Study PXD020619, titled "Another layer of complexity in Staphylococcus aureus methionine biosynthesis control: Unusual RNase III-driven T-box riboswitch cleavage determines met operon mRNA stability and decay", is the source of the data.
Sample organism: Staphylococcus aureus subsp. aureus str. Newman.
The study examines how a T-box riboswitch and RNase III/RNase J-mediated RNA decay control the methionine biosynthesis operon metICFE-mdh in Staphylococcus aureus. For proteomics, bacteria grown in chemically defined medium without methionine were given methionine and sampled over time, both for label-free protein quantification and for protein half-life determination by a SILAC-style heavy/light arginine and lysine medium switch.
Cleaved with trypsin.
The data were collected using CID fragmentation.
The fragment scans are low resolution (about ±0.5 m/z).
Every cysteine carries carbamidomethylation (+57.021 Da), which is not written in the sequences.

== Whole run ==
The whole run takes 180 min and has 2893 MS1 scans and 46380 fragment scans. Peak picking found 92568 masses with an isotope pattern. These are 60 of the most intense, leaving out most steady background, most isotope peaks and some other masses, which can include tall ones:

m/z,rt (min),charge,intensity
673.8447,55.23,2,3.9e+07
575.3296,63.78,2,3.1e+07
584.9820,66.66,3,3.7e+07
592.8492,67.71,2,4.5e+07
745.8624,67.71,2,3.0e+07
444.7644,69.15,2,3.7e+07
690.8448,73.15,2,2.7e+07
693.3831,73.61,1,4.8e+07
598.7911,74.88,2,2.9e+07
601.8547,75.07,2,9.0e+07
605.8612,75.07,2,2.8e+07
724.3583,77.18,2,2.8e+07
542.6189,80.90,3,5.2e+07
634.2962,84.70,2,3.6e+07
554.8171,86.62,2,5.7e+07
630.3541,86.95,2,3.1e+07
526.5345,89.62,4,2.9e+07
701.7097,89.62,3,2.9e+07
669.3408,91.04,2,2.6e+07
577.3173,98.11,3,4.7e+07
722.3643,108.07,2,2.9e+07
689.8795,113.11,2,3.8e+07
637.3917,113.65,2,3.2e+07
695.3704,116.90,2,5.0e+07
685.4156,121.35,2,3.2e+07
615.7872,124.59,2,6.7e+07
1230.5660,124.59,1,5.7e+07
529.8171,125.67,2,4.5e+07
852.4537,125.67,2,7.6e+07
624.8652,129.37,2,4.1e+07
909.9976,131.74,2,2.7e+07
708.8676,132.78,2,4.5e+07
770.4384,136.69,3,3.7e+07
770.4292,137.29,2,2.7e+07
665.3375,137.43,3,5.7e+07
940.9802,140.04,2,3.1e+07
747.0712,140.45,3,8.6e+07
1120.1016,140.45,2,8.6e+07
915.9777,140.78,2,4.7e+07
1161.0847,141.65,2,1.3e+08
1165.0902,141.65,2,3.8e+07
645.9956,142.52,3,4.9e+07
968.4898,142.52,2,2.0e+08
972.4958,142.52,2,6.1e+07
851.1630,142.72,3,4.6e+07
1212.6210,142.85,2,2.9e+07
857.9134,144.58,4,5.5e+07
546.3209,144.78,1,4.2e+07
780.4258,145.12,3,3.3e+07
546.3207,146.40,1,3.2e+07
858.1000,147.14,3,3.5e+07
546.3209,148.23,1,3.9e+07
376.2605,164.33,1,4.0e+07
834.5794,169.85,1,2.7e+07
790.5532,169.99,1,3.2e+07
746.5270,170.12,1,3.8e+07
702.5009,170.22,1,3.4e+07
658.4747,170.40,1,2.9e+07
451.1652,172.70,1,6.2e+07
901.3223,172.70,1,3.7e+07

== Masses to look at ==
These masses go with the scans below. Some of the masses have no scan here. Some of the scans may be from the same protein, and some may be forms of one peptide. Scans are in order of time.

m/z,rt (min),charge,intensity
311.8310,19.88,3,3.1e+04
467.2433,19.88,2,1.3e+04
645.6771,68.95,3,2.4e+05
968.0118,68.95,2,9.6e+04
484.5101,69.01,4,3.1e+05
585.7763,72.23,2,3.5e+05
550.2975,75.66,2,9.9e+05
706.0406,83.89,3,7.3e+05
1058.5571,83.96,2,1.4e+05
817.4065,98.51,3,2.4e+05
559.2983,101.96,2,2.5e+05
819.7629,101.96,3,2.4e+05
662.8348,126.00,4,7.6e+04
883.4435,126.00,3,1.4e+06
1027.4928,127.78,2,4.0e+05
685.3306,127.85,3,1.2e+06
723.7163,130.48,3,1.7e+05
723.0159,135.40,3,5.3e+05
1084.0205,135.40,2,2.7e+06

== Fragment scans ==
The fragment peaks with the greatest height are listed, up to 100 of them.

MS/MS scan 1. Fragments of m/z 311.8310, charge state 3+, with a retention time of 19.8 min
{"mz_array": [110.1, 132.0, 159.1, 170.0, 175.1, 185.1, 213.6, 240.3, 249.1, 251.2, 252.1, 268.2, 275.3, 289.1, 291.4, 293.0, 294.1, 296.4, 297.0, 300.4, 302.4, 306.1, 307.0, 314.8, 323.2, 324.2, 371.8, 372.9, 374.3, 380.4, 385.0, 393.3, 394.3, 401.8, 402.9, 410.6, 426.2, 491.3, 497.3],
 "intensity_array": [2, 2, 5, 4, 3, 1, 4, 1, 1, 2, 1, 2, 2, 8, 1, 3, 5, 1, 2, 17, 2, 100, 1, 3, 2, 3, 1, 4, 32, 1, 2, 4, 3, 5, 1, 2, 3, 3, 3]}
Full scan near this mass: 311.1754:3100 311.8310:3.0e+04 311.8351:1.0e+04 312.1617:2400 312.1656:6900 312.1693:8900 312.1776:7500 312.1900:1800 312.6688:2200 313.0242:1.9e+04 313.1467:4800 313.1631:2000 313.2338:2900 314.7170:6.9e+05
Interpretation: WHLAHNR
Reliability: 99%
From: Aldo/keto reductase family protein (NWMN_0672, A0A0H3K7I4)
Matched peaks:
y1 175.1
y3^2+ 213.6
y2 289.1
b2 324.2
y6^2+ 374.3
y3 426.2
y4 497.3

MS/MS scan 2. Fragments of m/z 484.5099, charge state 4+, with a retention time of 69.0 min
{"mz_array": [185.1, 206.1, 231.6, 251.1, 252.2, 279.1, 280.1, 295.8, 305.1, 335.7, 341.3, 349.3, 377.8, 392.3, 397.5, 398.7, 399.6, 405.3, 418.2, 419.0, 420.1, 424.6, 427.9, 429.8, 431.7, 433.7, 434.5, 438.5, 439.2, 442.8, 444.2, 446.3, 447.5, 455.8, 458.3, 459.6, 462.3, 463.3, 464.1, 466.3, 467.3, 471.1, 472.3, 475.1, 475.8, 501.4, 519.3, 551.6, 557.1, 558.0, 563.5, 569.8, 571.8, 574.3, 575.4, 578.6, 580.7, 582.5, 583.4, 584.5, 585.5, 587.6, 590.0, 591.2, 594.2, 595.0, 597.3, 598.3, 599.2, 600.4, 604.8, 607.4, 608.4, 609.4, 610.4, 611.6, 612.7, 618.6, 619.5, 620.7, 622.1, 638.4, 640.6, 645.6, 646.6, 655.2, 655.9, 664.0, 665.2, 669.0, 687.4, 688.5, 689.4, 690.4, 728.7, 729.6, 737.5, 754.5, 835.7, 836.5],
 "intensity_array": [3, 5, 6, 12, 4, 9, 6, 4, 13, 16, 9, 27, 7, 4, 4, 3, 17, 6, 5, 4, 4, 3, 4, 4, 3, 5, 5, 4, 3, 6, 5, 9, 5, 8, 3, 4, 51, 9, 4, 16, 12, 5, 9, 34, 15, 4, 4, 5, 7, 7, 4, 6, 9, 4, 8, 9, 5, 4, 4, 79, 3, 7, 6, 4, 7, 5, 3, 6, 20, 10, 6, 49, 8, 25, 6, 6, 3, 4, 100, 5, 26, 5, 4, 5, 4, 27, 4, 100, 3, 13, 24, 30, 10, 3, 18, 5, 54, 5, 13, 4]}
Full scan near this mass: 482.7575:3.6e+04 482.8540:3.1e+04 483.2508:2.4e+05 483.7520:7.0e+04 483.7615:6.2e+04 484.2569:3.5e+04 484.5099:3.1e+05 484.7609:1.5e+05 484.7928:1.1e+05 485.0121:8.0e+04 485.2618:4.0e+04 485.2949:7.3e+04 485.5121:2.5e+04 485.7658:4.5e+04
Interpretation: ALKDNGVDREDLFITTK
Reliability: 99%
From: Aldo/keto reductase family protein (NWMN_0672, A0A0H3K7I4)
Matched peaks:
b2 185.1
y5^2+ 305.1
y3 349.3
y4 462.3
y4 isotope 463.3
y15^3+ 584.5
b6 599.2
b6 isotope 600.4
b11^2+ 607.4
y5 609.4
y5 isotope 610.4
y10^2+ 619.5
b12^2+ 664.0
y11^2+ 669.0
y12-H2O^2+ 688.5
b13^2+ 737.5
b15-H2O^2+ 835.7

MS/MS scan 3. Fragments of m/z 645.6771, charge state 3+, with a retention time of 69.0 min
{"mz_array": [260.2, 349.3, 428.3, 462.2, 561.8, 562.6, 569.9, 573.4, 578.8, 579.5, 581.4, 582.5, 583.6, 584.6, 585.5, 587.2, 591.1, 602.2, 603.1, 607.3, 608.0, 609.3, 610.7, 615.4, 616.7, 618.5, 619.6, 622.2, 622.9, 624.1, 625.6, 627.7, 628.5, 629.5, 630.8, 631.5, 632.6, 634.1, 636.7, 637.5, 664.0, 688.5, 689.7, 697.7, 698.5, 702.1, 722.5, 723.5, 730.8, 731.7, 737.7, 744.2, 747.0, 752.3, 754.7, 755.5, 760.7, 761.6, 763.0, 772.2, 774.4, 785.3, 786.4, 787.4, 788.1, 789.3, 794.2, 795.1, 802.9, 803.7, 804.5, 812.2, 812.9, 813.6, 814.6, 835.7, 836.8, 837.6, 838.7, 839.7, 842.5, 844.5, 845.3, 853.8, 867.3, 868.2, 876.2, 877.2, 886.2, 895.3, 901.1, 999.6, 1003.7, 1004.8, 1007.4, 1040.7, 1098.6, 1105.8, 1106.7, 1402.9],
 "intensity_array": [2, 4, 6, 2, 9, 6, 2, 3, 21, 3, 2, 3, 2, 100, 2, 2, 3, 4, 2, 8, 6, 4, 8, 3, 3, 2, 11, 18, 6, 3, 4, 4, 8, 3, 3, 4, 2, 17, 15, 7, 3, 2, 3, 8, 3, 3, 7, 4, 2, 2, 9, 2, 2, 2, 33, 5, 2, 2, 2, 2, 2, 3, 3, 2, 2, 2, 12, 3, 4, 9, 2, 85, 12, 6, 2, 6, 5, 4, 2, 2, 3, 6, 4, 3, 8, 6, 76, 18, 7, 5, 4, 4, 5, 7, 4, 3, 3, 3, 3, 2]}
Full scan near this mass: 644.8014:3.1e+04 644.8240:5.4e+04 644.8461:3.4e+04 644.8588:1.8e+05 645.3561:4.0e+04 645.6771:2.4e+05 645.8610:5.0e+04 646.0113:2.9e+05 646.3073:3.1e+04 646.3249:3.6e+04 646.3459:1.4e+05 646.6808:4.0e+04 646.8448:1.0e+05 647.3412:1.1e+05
The same neutral mass as scan 2, in a different charge state and at about the same time. Recurring here: that scan's b11^2+, b12^2+, b13^2+, y3, y5, y10^2+ and y15^3+.
Interpretation: ALKDNGVDREDLFITTK
Reliability: 99%
From: Aldo/keto reductase family protein (NWMN_0672, A0A0H3K7I4)
Matched peaks:
y3 349.3
b4 428.3
y9^2+ 561.8
y15^3+ 584.6
b11^2+ 607.3
y5 609.3
y10^2+ 619.6
y16^3+ 622.2
b12^2+ 664.0
y12^2+ 697.7
y6 722.5
b13^2+ 737.7
y13^2+ 754.7
b14^2+ 794.2
y14-NH3^2+ 803.7
y14^2+ 812.2
b15^2+ 844.5
y15-H2O^2+ or y15-NH3^2+ 867.3
y15^2+ 876.2
b10 1098.6

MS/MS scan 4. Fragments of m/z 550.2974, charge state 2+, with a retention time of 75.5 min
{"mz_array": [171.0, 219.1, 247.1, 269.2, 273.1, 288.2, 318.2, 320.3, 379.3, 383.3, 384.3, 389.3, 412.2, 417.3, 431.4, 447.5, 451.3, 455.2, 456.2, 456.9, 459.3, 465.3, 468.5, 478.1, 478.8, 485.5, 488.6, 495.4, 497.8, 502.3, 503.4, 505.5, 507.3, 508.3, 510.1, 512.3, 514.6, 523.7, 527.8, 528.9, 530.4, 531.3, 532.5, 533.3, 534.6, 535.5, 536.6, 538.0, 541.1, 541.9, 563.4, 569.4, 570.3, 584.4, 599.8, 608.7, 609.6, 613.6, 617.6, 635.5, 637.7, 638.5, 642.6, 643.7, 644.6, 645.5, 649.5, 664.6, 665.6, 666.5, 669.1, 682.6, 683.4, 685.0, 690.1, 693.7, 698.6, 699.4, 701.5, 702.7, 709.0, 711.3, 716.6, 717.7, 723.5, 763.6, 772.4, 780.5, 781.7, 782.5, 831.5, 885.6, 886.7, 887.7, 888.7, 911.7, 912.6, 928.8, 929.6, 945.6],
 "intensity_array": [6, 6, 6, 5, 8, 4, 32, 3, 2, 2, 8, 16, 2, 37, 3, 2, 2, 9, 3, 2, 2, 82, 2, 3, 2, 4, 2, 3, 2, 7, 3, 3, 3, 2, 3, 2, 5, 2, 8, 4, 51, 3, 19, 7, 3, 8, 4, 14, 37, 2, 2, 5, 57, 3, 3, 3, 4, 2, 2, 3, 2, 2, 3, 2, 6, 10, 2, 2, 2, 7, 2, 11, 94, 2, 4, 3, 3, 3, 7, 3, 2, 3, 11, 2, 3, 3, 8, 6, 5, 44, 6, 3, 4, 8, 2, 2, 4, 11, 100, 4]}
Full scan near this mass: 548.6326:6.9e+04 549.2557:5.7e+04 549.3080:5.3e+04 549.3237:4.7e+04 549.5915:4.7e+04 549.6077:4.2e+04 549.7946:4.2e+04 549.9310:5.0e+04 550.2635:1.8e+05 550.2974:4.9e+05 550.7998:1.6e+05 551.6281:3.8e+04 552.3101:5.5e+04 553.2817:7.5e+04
Interpretation: AVFVLDADNK(+8.01)
Reliability: 99%
From: Thiol peroxidase (tpx, A0A0H3K8R4)
Matched peaks:
y2 269.2
b3 318.2
y3 384.3
a4 389.3
b4 417.3
y4 455.2
y4 isotope 456.2
y8^2+ 465.3
b5 530.4
b5 isotope 531.3
precursor-H2O^2+ 541.1
y5 570.3
b6 645.5
y6 683.4
b7 716.6
b7 isotope 717.7
y7 782.5
b8 831.5
y8-NH3 912.6
y8 929.6
b9 945.6

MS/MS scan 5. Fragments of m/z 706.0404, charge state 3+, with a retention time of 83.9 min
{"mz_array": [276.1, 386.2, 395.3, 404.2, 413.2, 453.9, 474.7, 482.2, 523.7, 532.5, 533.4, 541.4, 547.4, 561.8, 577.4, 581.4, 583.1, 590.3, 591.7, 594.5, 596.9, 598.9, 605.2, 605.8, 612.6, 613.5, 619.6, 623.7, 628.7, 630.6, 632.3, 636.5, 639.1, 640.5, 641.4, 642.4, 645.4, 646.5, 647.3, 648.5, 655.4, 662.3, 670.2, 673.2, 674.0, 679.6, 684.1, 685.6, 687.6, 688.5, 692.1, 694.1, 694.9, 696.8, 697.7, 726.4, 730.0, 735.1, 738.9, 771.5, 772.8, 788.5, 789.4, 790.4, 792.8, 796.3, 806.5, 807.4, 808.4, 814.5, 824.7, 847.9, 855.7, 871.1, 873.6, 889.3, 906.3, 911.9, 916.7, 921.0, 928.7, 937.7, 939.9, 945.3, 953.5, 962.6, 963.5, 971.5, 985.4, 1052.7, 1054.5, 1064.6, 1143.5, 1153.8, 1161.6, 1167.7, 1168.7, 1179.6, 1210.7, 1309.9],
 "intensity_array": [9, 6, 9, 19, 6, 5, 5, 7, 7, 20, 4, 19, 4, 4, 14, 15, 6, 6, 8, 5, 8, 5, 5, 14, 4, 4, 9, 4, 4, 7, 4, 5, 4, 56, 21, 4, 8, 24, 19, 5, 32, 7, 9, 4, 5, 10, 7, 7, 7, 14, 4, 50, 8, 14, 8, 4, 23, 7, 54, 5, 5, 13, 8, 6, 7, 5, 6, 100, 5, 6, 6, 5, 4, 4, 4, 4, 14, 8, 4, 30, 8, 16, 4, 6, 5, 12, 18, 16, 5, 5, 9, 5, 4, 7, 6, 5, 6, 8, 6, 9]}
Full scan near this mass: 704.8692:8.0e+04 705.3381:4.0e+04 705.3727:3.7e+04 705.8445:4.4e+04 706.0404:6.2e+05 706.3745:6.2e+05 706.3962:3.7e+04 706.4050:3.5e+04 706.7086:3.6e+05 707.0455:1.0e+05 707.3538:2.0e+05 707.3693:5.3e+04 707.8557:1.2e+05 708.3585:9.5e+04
Interpretation: KLISVVPSIDTGVCDQQTR
Reliability: 99%
From: Thiol peroxidase (tpx, A0A0H3K8R4)
Matched peaks:
y2 276.1
y3-H2O 386.2
y3 404.2
y4 532.5
y4 isotope 533.4
b5 541.4
b11^2+ 577.4
y10-H2O^2+ 581.4
y10^2+ 590.3
b12-H2O^2+ 596.9
b12^2+ 605.8
b6 640.5
b6 isotope 641.4
b13^2+ 655.4
y13-H2O^2+ 730.0
y13^2+ 738.9
y14^2+ 788.5
y6 807.4
y6 isotope 808.4
b8 824.7
y7 906.3
b17-H2O^2+ 911.9
b17^2+ 921.0
b9 937.7
b18-H2O^2+ 962.6
y8 963.5
b18^2+ 971.5
b10 1052.7
y9 1064.6
b11 1153.8
y10 1179.6
b12 1210.7
b13 1309.9

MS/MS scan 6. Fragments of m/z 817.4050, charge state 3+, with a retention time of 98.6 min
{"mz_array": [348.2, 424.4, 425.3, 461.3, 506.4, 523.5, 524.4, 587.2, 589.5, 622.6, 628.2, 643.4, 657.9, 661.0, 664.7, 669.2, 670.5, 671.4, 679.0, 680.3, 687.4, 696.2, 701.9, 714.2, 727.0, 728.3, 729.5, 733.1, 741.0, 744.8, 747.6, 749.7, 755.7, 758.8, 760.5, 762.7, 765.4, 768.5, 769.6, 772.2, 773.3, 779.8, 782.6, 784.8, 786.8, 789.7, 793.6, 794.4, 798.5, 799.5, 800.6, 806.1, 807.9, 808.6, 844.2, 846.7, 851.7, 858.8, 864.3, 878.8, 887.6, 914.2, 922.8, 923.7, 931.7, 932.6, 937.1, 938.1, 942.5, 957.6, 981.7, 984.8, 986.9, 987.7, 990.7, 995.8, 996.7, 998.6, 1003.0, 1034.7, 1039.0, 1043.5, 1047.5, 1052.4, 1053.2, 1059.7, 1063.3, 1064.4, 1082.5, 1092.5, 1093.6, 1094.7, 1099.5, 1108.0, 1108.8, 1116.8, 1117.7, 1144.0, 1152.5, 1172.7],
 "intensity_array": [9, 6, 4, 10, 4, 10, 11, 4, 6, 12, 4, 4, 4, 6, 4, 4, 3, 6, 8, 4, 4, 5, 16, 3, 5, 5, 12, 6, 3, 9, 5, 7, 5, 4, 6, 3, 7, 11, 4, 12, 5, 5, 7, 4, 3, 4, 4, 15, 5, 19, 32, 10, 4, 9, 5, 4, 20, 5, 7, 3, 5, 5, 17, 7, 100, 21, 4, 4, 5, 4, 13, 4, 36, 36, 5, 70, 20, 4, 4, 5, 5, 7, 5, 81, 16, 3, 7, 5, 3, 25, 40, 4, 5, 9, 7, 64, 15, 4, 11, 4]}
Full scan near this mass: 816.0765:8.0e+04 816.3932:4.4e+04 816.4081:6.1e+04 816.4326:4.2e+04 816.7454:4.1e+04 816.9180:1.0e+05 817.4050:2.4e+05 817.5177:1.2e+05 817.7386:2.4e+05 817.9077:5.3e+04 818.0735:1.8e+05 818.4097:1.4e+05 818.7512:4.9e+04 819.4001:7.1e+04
Interpretation: FAELQCDETLANTYNHAILVK
Reliability: 99%
From: Putative glycosyltransferase TagX (tagX, Q99VX6)
Matched peaks:
b3 348.2
b4 461.3
y11^2+ 622.6
y18^3+ 701.9
y13^2+ 729.5
y19^3+ 744.8
y20^3+ 768.5
y7 794.4
y15^2+ 851.7
b7 864.3
y16^2+ 931.7
y8 957.6
y17^2+ 995.8
y18^2+ 1052.4
y19^2+ 1116.8
y20^2+ or b20^2+ 1152.5
y10 1172.7

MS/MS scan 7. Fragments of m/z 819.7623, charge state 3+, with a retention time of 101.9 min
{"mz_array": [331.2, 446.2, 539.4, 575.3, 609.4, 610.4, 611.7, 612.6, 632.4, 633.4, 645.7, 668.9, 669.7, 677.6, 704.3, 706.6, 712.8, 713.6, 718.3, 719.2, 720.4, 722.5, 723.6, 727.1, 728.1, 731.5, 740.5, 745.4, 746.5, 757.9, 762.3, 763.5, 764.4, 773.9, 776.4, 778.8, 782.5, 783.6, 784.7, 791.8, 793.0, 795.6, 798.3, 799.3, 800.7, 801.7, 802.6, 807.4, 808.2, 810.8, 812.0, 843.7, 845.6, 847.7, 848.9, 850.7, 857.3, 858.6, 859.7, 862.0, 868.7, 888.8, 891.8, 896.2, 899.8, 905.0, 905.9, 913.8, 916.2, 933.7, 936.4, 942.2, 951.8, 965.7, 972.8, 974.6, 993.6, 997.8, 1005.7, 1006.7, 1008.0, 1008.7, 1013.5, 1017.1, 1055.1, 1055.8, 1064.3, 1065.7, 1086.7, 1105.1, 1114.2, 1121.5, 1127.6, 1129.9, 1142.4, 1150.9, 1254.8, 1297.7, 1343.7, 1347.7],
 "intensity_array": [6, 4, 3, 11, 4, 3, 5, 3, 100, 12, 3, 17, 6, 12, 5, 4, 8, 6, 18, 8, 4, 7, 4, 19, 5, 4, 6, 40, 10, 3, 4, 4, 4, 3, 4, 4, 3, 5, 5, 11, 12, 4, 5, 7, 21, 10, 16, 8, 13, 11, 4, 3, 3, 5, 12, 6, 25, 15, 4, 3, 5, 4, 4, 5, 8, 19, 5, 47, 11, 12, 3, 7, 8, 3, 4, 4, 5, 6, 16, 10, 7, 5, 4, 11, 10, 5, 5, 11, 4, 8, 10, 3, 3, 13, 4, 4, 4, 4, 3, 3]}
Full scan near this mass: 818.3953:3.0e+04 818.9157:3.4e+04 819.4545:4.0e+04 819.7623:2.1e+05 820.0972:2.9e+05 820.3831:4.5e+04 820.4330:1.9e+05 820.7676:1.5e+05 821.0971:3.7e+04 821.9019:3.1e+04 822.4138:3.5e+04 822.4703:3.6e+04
Interpretation: QAQDLALQQNKDVFILGEDVGR
Reliability: 99%
From: Pyruvate dehydrogenase E1 component subunit beta (NWMN_1422, A0A0H3KGN6)
Matched peaks:
y5 575.3
b6-H2O 609.4
y6 632.4
y6 isotope 633.4
b12^2+ 677.6
b13^2+ 727.1
y13^2+ 731.5
b7 740.5
y7 745.4
y7 isotope 746.5
y14^2+ 795.6
b14^2+ 800.7
b15^2+ 857.3
y8 858.6
b16^2+ 913.8
y16^2+ 916.2
y17^2+ 951.8
y9 1005.7
b19-H2O^2+ 1055.1
y19^2+ 1065.7
y20^2+ 1129.9

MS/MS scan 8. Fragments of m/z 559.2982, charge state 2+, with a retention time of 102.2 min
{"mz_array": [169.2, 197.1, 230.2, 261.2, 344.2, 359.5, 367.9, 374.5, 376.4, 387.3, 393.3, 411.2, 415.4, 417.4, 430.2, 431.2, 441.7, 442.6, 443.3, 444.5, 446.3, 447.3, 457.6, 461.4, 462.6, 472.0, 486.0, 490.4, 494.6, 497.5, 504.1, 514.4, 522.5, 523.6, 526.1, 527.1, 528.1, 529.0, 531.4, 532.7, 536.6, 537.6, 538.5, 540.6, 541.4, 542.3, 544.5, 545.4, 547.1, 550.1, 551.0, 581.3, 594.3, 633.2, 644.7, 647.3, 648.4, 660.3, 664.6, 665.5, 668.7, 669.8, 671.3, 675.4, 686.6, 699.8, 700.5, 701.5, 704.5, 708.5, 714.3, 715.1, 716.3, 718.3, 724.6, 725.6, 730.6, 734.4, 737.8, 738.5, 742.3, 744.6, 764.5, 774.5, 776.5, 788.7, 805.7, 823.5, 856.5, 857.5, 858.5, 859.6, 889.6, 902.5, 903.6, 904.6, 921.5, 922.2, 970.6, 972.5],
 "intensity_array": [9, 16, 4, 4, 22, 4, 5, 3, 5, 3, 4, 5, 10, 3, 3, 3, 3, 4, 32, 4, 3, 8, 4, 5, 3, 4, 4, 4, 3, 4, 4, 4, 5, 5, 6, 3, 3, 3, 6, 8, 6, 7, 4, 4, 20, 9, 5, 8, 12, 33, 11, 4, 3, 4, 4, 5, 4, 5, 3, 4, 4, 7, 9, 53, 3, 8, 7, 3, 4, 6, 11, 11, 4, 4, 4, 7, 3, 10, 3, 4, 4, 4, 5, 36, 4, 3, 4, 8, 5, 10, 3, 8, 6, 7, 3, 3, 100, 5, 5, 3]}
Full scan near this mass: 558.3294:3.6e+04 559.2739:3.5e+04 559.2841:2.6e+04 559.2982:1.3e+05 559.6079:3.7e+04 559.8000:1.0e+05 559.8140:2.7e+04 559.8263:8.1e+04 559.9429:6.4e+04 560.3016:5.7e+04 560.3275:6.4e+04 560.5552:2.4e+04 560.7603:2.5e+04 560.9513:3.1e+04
Interpretation: (+26.02)-AVFVLDADNK
Reliability: 65%
From: Thiol peroxidase (tpx, A0A0H3K8R4), if the peptide is right
Matched peaks:
a2 169.2
b2 197.1
y2 261.2
b3 344.2
a4 415.4
y4-NH3 430.2
b4 443.3
y4 447.3
precursor-H2O^2+ 550.1
b6 671.3
y6 675.4
y7 774.5
b8 857.5
b8 isotope 858.5
y8 921.5

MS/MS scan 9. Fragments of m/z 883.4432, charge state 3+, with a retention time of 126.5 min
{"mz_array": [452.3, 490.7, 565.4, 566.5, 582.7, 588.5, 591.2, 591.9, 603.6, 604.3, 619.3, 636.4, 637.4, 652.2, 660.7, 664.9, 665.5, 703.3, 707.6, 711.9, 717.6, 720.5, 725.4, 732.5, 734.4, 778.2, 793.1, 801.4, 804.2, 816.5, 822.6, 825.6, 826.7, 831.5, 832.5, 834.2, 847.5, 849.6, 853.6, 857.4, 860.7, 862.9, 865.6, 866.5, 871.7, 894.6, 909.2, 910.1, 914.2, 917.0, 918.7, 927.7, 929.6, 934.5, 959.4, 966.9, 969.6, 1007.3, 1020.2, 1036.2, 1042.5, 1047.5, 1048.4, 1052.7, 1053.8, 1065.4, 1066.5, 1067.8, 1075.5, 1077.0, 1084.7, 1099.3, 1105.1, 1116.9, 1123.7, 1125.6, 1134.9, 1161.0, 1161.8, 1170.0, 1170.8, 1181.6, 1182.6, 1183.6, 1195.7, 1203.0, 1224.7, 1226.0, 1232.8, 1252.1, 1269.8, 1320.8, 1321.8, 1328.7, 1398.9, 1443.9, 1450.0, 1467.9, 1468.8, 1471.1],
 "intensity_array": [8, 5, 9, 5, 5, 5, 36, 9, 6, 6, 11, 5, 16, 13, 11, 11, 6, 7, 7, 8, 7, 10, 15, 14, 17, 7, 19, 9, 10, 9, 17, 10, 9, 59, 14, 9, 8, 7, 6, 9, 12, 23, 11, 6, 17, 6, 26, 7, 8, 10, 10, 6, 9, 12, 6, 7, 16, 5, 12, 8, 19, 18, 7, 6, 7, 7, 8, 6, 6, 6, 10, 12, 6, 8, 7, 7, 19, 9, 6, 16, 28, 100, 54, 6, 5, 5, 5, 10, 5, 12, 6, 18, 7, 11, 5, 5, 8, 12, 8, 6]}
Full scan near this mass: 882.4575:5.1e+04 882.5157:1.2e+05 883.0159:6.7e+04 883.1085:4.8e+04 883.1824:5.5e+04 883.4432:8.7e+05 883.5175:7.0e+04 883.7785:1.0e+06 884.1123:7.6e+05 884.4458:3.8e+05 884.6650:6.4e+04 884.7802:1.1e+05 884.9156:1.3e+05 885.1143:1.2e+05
Interpretation: VVYKEIVSEGTDFPDFDAALAAYK
Reliability: 99%
From: Thiol peroxidase (tpx, A0A0H3K8R4)
Matched peaks:
y4 452.3
y5 565.4
y11^2+ 591.2
b5 619.3
y6 636.4
y12^2+ 664.9
y7 707.6
b13-H2O^2+ 725.4
b6 732.5
b13^2+ 734.4
y15^2+ 801.4
y8 822.6
b7 831.5
b7 isotope 832.5
b16^2+ 914.2
b8 918.7
y9 969.6
b19^2+ 1042.5
b9 1047.5
b9 isotope 1048.4
y10-H2O 1066.5
y10 1084.7
b20^2+ 1099.3
b21^2+ 1134.9
y11 1181.6
y11 isotope 1182.6
y22^2+ 1226.0
b12 1320.8
b12 isotope 1321.8
y12 1328.7
y13 1443.9
b13 1467.9
b13 isotope 1468.8

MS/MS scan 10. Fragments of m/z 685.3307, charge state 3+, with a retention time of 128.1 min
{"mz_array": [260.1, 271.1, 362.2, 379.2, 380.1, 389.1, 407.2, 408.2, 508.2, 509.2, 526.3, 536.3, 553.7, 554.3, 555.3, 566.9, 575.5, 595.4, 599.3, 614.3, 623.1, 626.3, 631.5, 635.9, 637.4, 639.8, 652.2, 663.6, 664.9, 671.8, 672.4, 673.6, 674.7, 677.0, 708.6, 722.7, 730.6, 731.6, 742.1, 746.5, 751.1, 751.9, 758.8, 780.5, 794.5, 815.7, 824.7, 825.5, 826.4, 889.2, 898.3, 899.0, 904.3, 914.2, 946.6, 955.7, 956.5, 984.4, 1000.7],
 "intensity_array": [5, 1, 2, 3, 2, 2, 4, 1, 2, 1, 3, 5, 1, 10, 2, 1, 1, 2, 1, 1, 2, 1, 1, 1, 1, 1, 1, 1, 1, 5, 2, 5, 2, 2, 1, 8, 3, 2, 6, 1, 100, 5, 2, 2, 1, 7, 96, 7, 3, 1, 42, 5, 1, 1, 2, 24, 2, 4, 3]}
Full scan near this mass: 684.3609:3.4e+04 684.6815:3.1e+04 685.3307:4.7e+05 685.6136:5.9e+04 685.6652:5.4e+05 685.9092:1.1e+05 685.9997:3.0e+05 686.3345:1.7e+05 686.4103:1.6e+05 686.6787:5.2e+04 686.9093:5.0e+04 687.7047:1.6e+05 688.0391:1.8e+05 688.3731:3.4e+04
Interpretation: SGDFFGTDEFDKITFVTK
Reliability: 99%
From: Uncharacterized protein (NWMN_2585, A0A0H3KFF1)
Matched peaks:
b3 260.1
b4 407.2
b4 isotope 408.2
a5 526.3
b5-H2O 536.3
b5 554.3
b5 isotope 555.3
y11^2+ 671.8
y12^2+ 722.7
b13^2+ 730.6
y13-H2O^2+ 742.1
y13^2+ 751.1
y14^2+ 824.7
y15^2+ 898.3
y16^2+ 955.7
y17^2+ 984.4

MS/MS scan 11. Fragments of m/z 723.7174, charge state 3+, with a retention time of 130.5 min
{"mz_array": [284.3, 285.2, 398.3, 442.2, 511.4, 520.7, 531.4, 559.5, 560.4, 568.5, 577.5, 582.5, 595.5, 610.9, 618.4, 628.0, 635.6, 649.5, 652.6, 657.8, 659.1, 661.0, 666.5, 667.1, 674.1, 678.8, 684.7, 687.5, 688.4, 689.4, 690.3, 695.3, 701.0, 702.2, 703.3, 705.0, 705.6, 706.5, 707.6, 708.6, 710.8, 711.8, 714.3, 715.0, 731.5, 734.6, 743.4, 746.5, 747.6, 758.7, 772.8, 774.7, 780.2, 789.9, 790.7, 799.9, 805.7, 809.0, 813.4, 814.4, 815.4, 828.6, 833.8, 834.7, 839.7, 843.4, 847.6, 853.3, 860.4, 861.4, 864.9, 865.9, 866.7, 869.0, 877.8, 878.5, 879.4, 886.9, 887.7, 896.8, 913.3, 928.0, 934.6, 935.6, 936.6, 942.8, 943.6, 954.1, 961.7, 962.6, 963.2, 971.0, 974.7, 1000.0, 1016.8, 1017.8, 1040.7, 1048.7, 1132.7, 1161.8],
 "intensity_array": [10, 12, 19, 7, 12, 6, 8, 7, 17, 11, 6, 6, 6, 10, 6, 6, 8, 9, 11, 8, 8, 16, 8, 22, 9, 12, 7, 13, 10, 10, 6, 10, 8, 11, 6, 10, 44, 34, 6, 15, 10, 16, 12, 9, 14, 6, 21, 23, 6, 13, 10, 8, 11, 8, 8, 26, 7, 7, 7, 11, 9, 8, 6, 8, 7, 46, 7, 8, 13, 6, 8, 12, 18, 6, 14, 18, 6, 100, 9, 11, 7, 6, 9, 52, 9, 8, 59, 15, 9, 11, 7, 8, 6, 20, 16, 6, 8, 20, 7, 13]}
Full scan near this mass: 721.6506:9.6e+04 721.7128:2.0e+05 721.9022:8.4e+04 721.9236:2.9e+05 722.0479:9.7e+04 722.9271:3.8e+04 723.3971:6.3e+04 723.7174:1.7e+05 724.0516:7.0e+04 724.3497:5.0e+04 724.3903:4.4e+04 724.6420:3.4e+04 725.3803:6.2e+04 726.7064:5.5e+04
Interpretation: GLLLSSIESNDPVLYFEHK(+8.01)
Reliability: 99%
From: Pyruvate dehydrogenase E1 component subunit beta (NWMN_1422, A0A0H3KGN6)
Matched peaks:
b3 284.3
y4 568.5
y10^2+ 635.6
y11^2+ 678.8
y5 731.5
y12^2+ 743.4
y13^2+ 799.9
b8 813.4
y14^2+ 843.4
y15^2+ 886.9
y7 or y16^2+ 943.6
y17^2+ 1000.0
y8 1040.7

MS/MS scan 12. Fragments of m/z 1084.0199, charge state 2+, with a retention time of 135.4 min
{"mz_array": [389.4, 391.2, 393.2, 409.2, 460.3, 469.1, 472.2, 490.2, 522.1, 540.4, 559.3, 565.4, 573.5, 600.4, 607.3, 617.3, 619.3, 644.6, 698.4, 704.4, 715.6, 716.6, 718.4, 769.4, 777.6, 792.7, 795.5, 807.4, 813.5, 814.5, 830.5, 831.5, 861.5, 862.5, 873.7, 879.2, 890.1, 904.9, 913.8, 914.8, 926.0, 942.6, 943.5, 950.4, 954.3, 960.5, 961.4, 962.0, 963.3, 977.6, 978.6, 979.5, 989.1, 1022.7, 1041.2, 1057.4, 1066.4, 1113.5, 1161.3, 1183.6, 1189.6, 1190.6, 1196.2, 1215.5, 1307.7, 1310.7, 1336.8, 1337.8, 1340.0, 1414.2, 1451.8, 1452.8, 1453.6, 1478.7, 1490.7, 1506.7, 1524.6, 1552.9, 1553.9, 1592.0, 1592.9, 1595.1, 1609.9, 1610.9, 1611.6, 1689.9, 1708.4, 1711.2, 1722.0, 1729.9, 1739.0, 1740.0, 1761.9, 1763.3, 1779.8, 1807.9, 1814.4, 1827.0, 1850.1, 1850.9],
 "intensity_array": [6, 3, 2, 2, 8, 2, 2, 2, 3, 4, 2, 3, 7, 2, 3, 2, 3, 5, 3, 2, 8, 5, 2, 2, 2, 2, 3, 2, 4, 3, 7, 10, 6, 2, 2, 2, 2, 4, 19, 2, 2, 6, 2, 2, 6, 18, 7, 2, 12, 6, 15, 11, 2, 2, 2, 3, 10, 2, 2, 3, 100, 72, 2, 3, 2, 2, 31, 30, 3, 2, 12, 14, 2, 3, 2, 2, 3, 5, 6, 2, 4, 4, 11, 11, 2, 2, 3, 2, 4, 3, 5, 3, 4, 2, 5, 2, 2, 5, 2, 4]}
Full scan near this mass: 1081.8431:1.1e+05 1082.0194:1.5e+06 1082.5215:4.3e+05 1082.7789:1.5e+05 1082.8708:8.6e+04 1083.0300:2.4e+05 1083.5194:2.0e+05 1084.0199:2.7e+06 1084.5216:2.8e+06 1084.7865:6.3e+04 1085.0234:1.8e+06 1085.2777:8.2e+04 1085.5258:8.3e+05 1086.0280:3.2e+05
Interpretation: EIVSEGTDFPDFDAALAAYK(+8.01)
Reliability: 99%
From: Thiol peroxidase (tpx, A0A0H3K8R4)
Matched peaks:
y3 389.4
y4 460.3
b5-H2O 540.4
y5 573.5
y6 644.6
b7-H2O 698.4
y7 715.6
y8 830.5
b8 831.5
y17^2+ 913.8
b9-H2O 960.5
b9-H2O isotope 961.4
y18^2+ 963.3
y9 977.6
b9 978.6
b9 isotope 979.5
y11 1189.6
y12 1336.8
y12 isotope 1337.8
y13 1451.8
b13 1452.8
y14 1552.9
y14 isotope 1553.9
y15-NH3 1592.9
y15 1609.9
y15 isotope 1610.9
b16-H2O 1689.9
y16 1739.0
y16 isotope 1740.0
b17-NH3 1761.9
y17-H2O 1807.9

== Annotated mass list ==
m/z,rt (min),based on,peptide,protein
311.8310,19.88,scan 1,WHLAHNR,Aldo/keto reductase family protein (A0A0H3K7I4)
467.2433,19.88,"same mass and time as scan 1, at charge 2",WHLAHNR,Aldo/keto reductase family protein (A0A0H3K7I4)
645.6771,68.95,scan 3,ALKDNGVDREDLFITTK,Aldo/keto reductase family protein (A0A0H3K7I4)
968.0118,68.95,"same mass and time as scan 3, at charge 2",ALKDNGVDREDLFITTK,Aldo/keto reductase family protein (A0A0H3K7I4)
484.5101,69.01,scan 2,ALKDNGVDREDLFITTK,Aldo/keto reductase family protein (A0A0H3K7I4)
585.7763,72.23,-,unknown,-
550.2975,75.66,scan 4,AVFVLDADNK(+8.01),tpx
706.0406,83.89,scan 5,KLISVVPSIDTGVCDQQTR,tpx
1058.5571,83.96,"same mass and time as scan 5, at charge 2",KLISVVPSIDTGVCDQQTR,tpx
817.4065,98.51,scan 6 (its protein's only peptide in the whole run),FAELQCDETLANTYNHAILVK,tagX (rests on one peptide)
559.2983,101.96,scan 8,(+26.02)-AVFVLDADNK (uncertain),"tpx, if the peptide is right"
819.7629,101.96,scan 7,QAQDLALQQNKDVFILGEDVGR,Pyruvate dehydrogenase E1 component subunit beta (A0A0H3KGN6)
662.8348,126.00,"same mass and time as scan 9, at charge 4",VVYKEIVSEGTDFPDFDAALAAYK,tpx
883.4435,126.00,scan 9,VVYKEIVSEGTDFPDFDAALAAYK,tpx
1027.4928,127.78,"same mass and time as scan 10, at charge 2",SGDFFGTDEFDKITFVTK,Uncharacterized protein (A0A0H3KFF1)
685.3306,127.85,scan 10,SGDFFGTDEFDKITFVTK,Uncharacterized protein (A0A0H3KFF1)
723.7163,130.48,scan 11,GLLLSSIESNDPVLYFEHK(+8.01),Pyruvate dehydrogenase E1 component subunit beta (A0A0H3KGN6)
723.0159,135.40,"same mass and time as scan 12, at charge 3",EIVSEGTDFPDFDAALAAYK(+8.01),tpx
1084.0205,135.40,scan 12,EIVSEGTDFPDFDAALAAYK(+8.01),tpx

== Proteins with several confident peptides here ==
- Scans 1, 2 and 3: 2 peptides of Aldo/keto reductase family protein (NWMN_0672, A0A0H3K7I4). These scans cover residues 59-75 and 220-226 of its 279 residues.
- Scans 4, 5, 9 and 12: 4 peptides of Thiol peroxidase (tpx, A0A0H3K8R4). These scans cover residues 47-65 and 129-162 of its 164 residues. Scan 8 may belong here too.
- Scans 7 and 11: 2 peptides of Pyruvate dehydrogenase E1 component subunit beta (NWMN_1422, A0A0H3KGN6). These scans cover residues 12-33 and 156-174 of its 327 residues.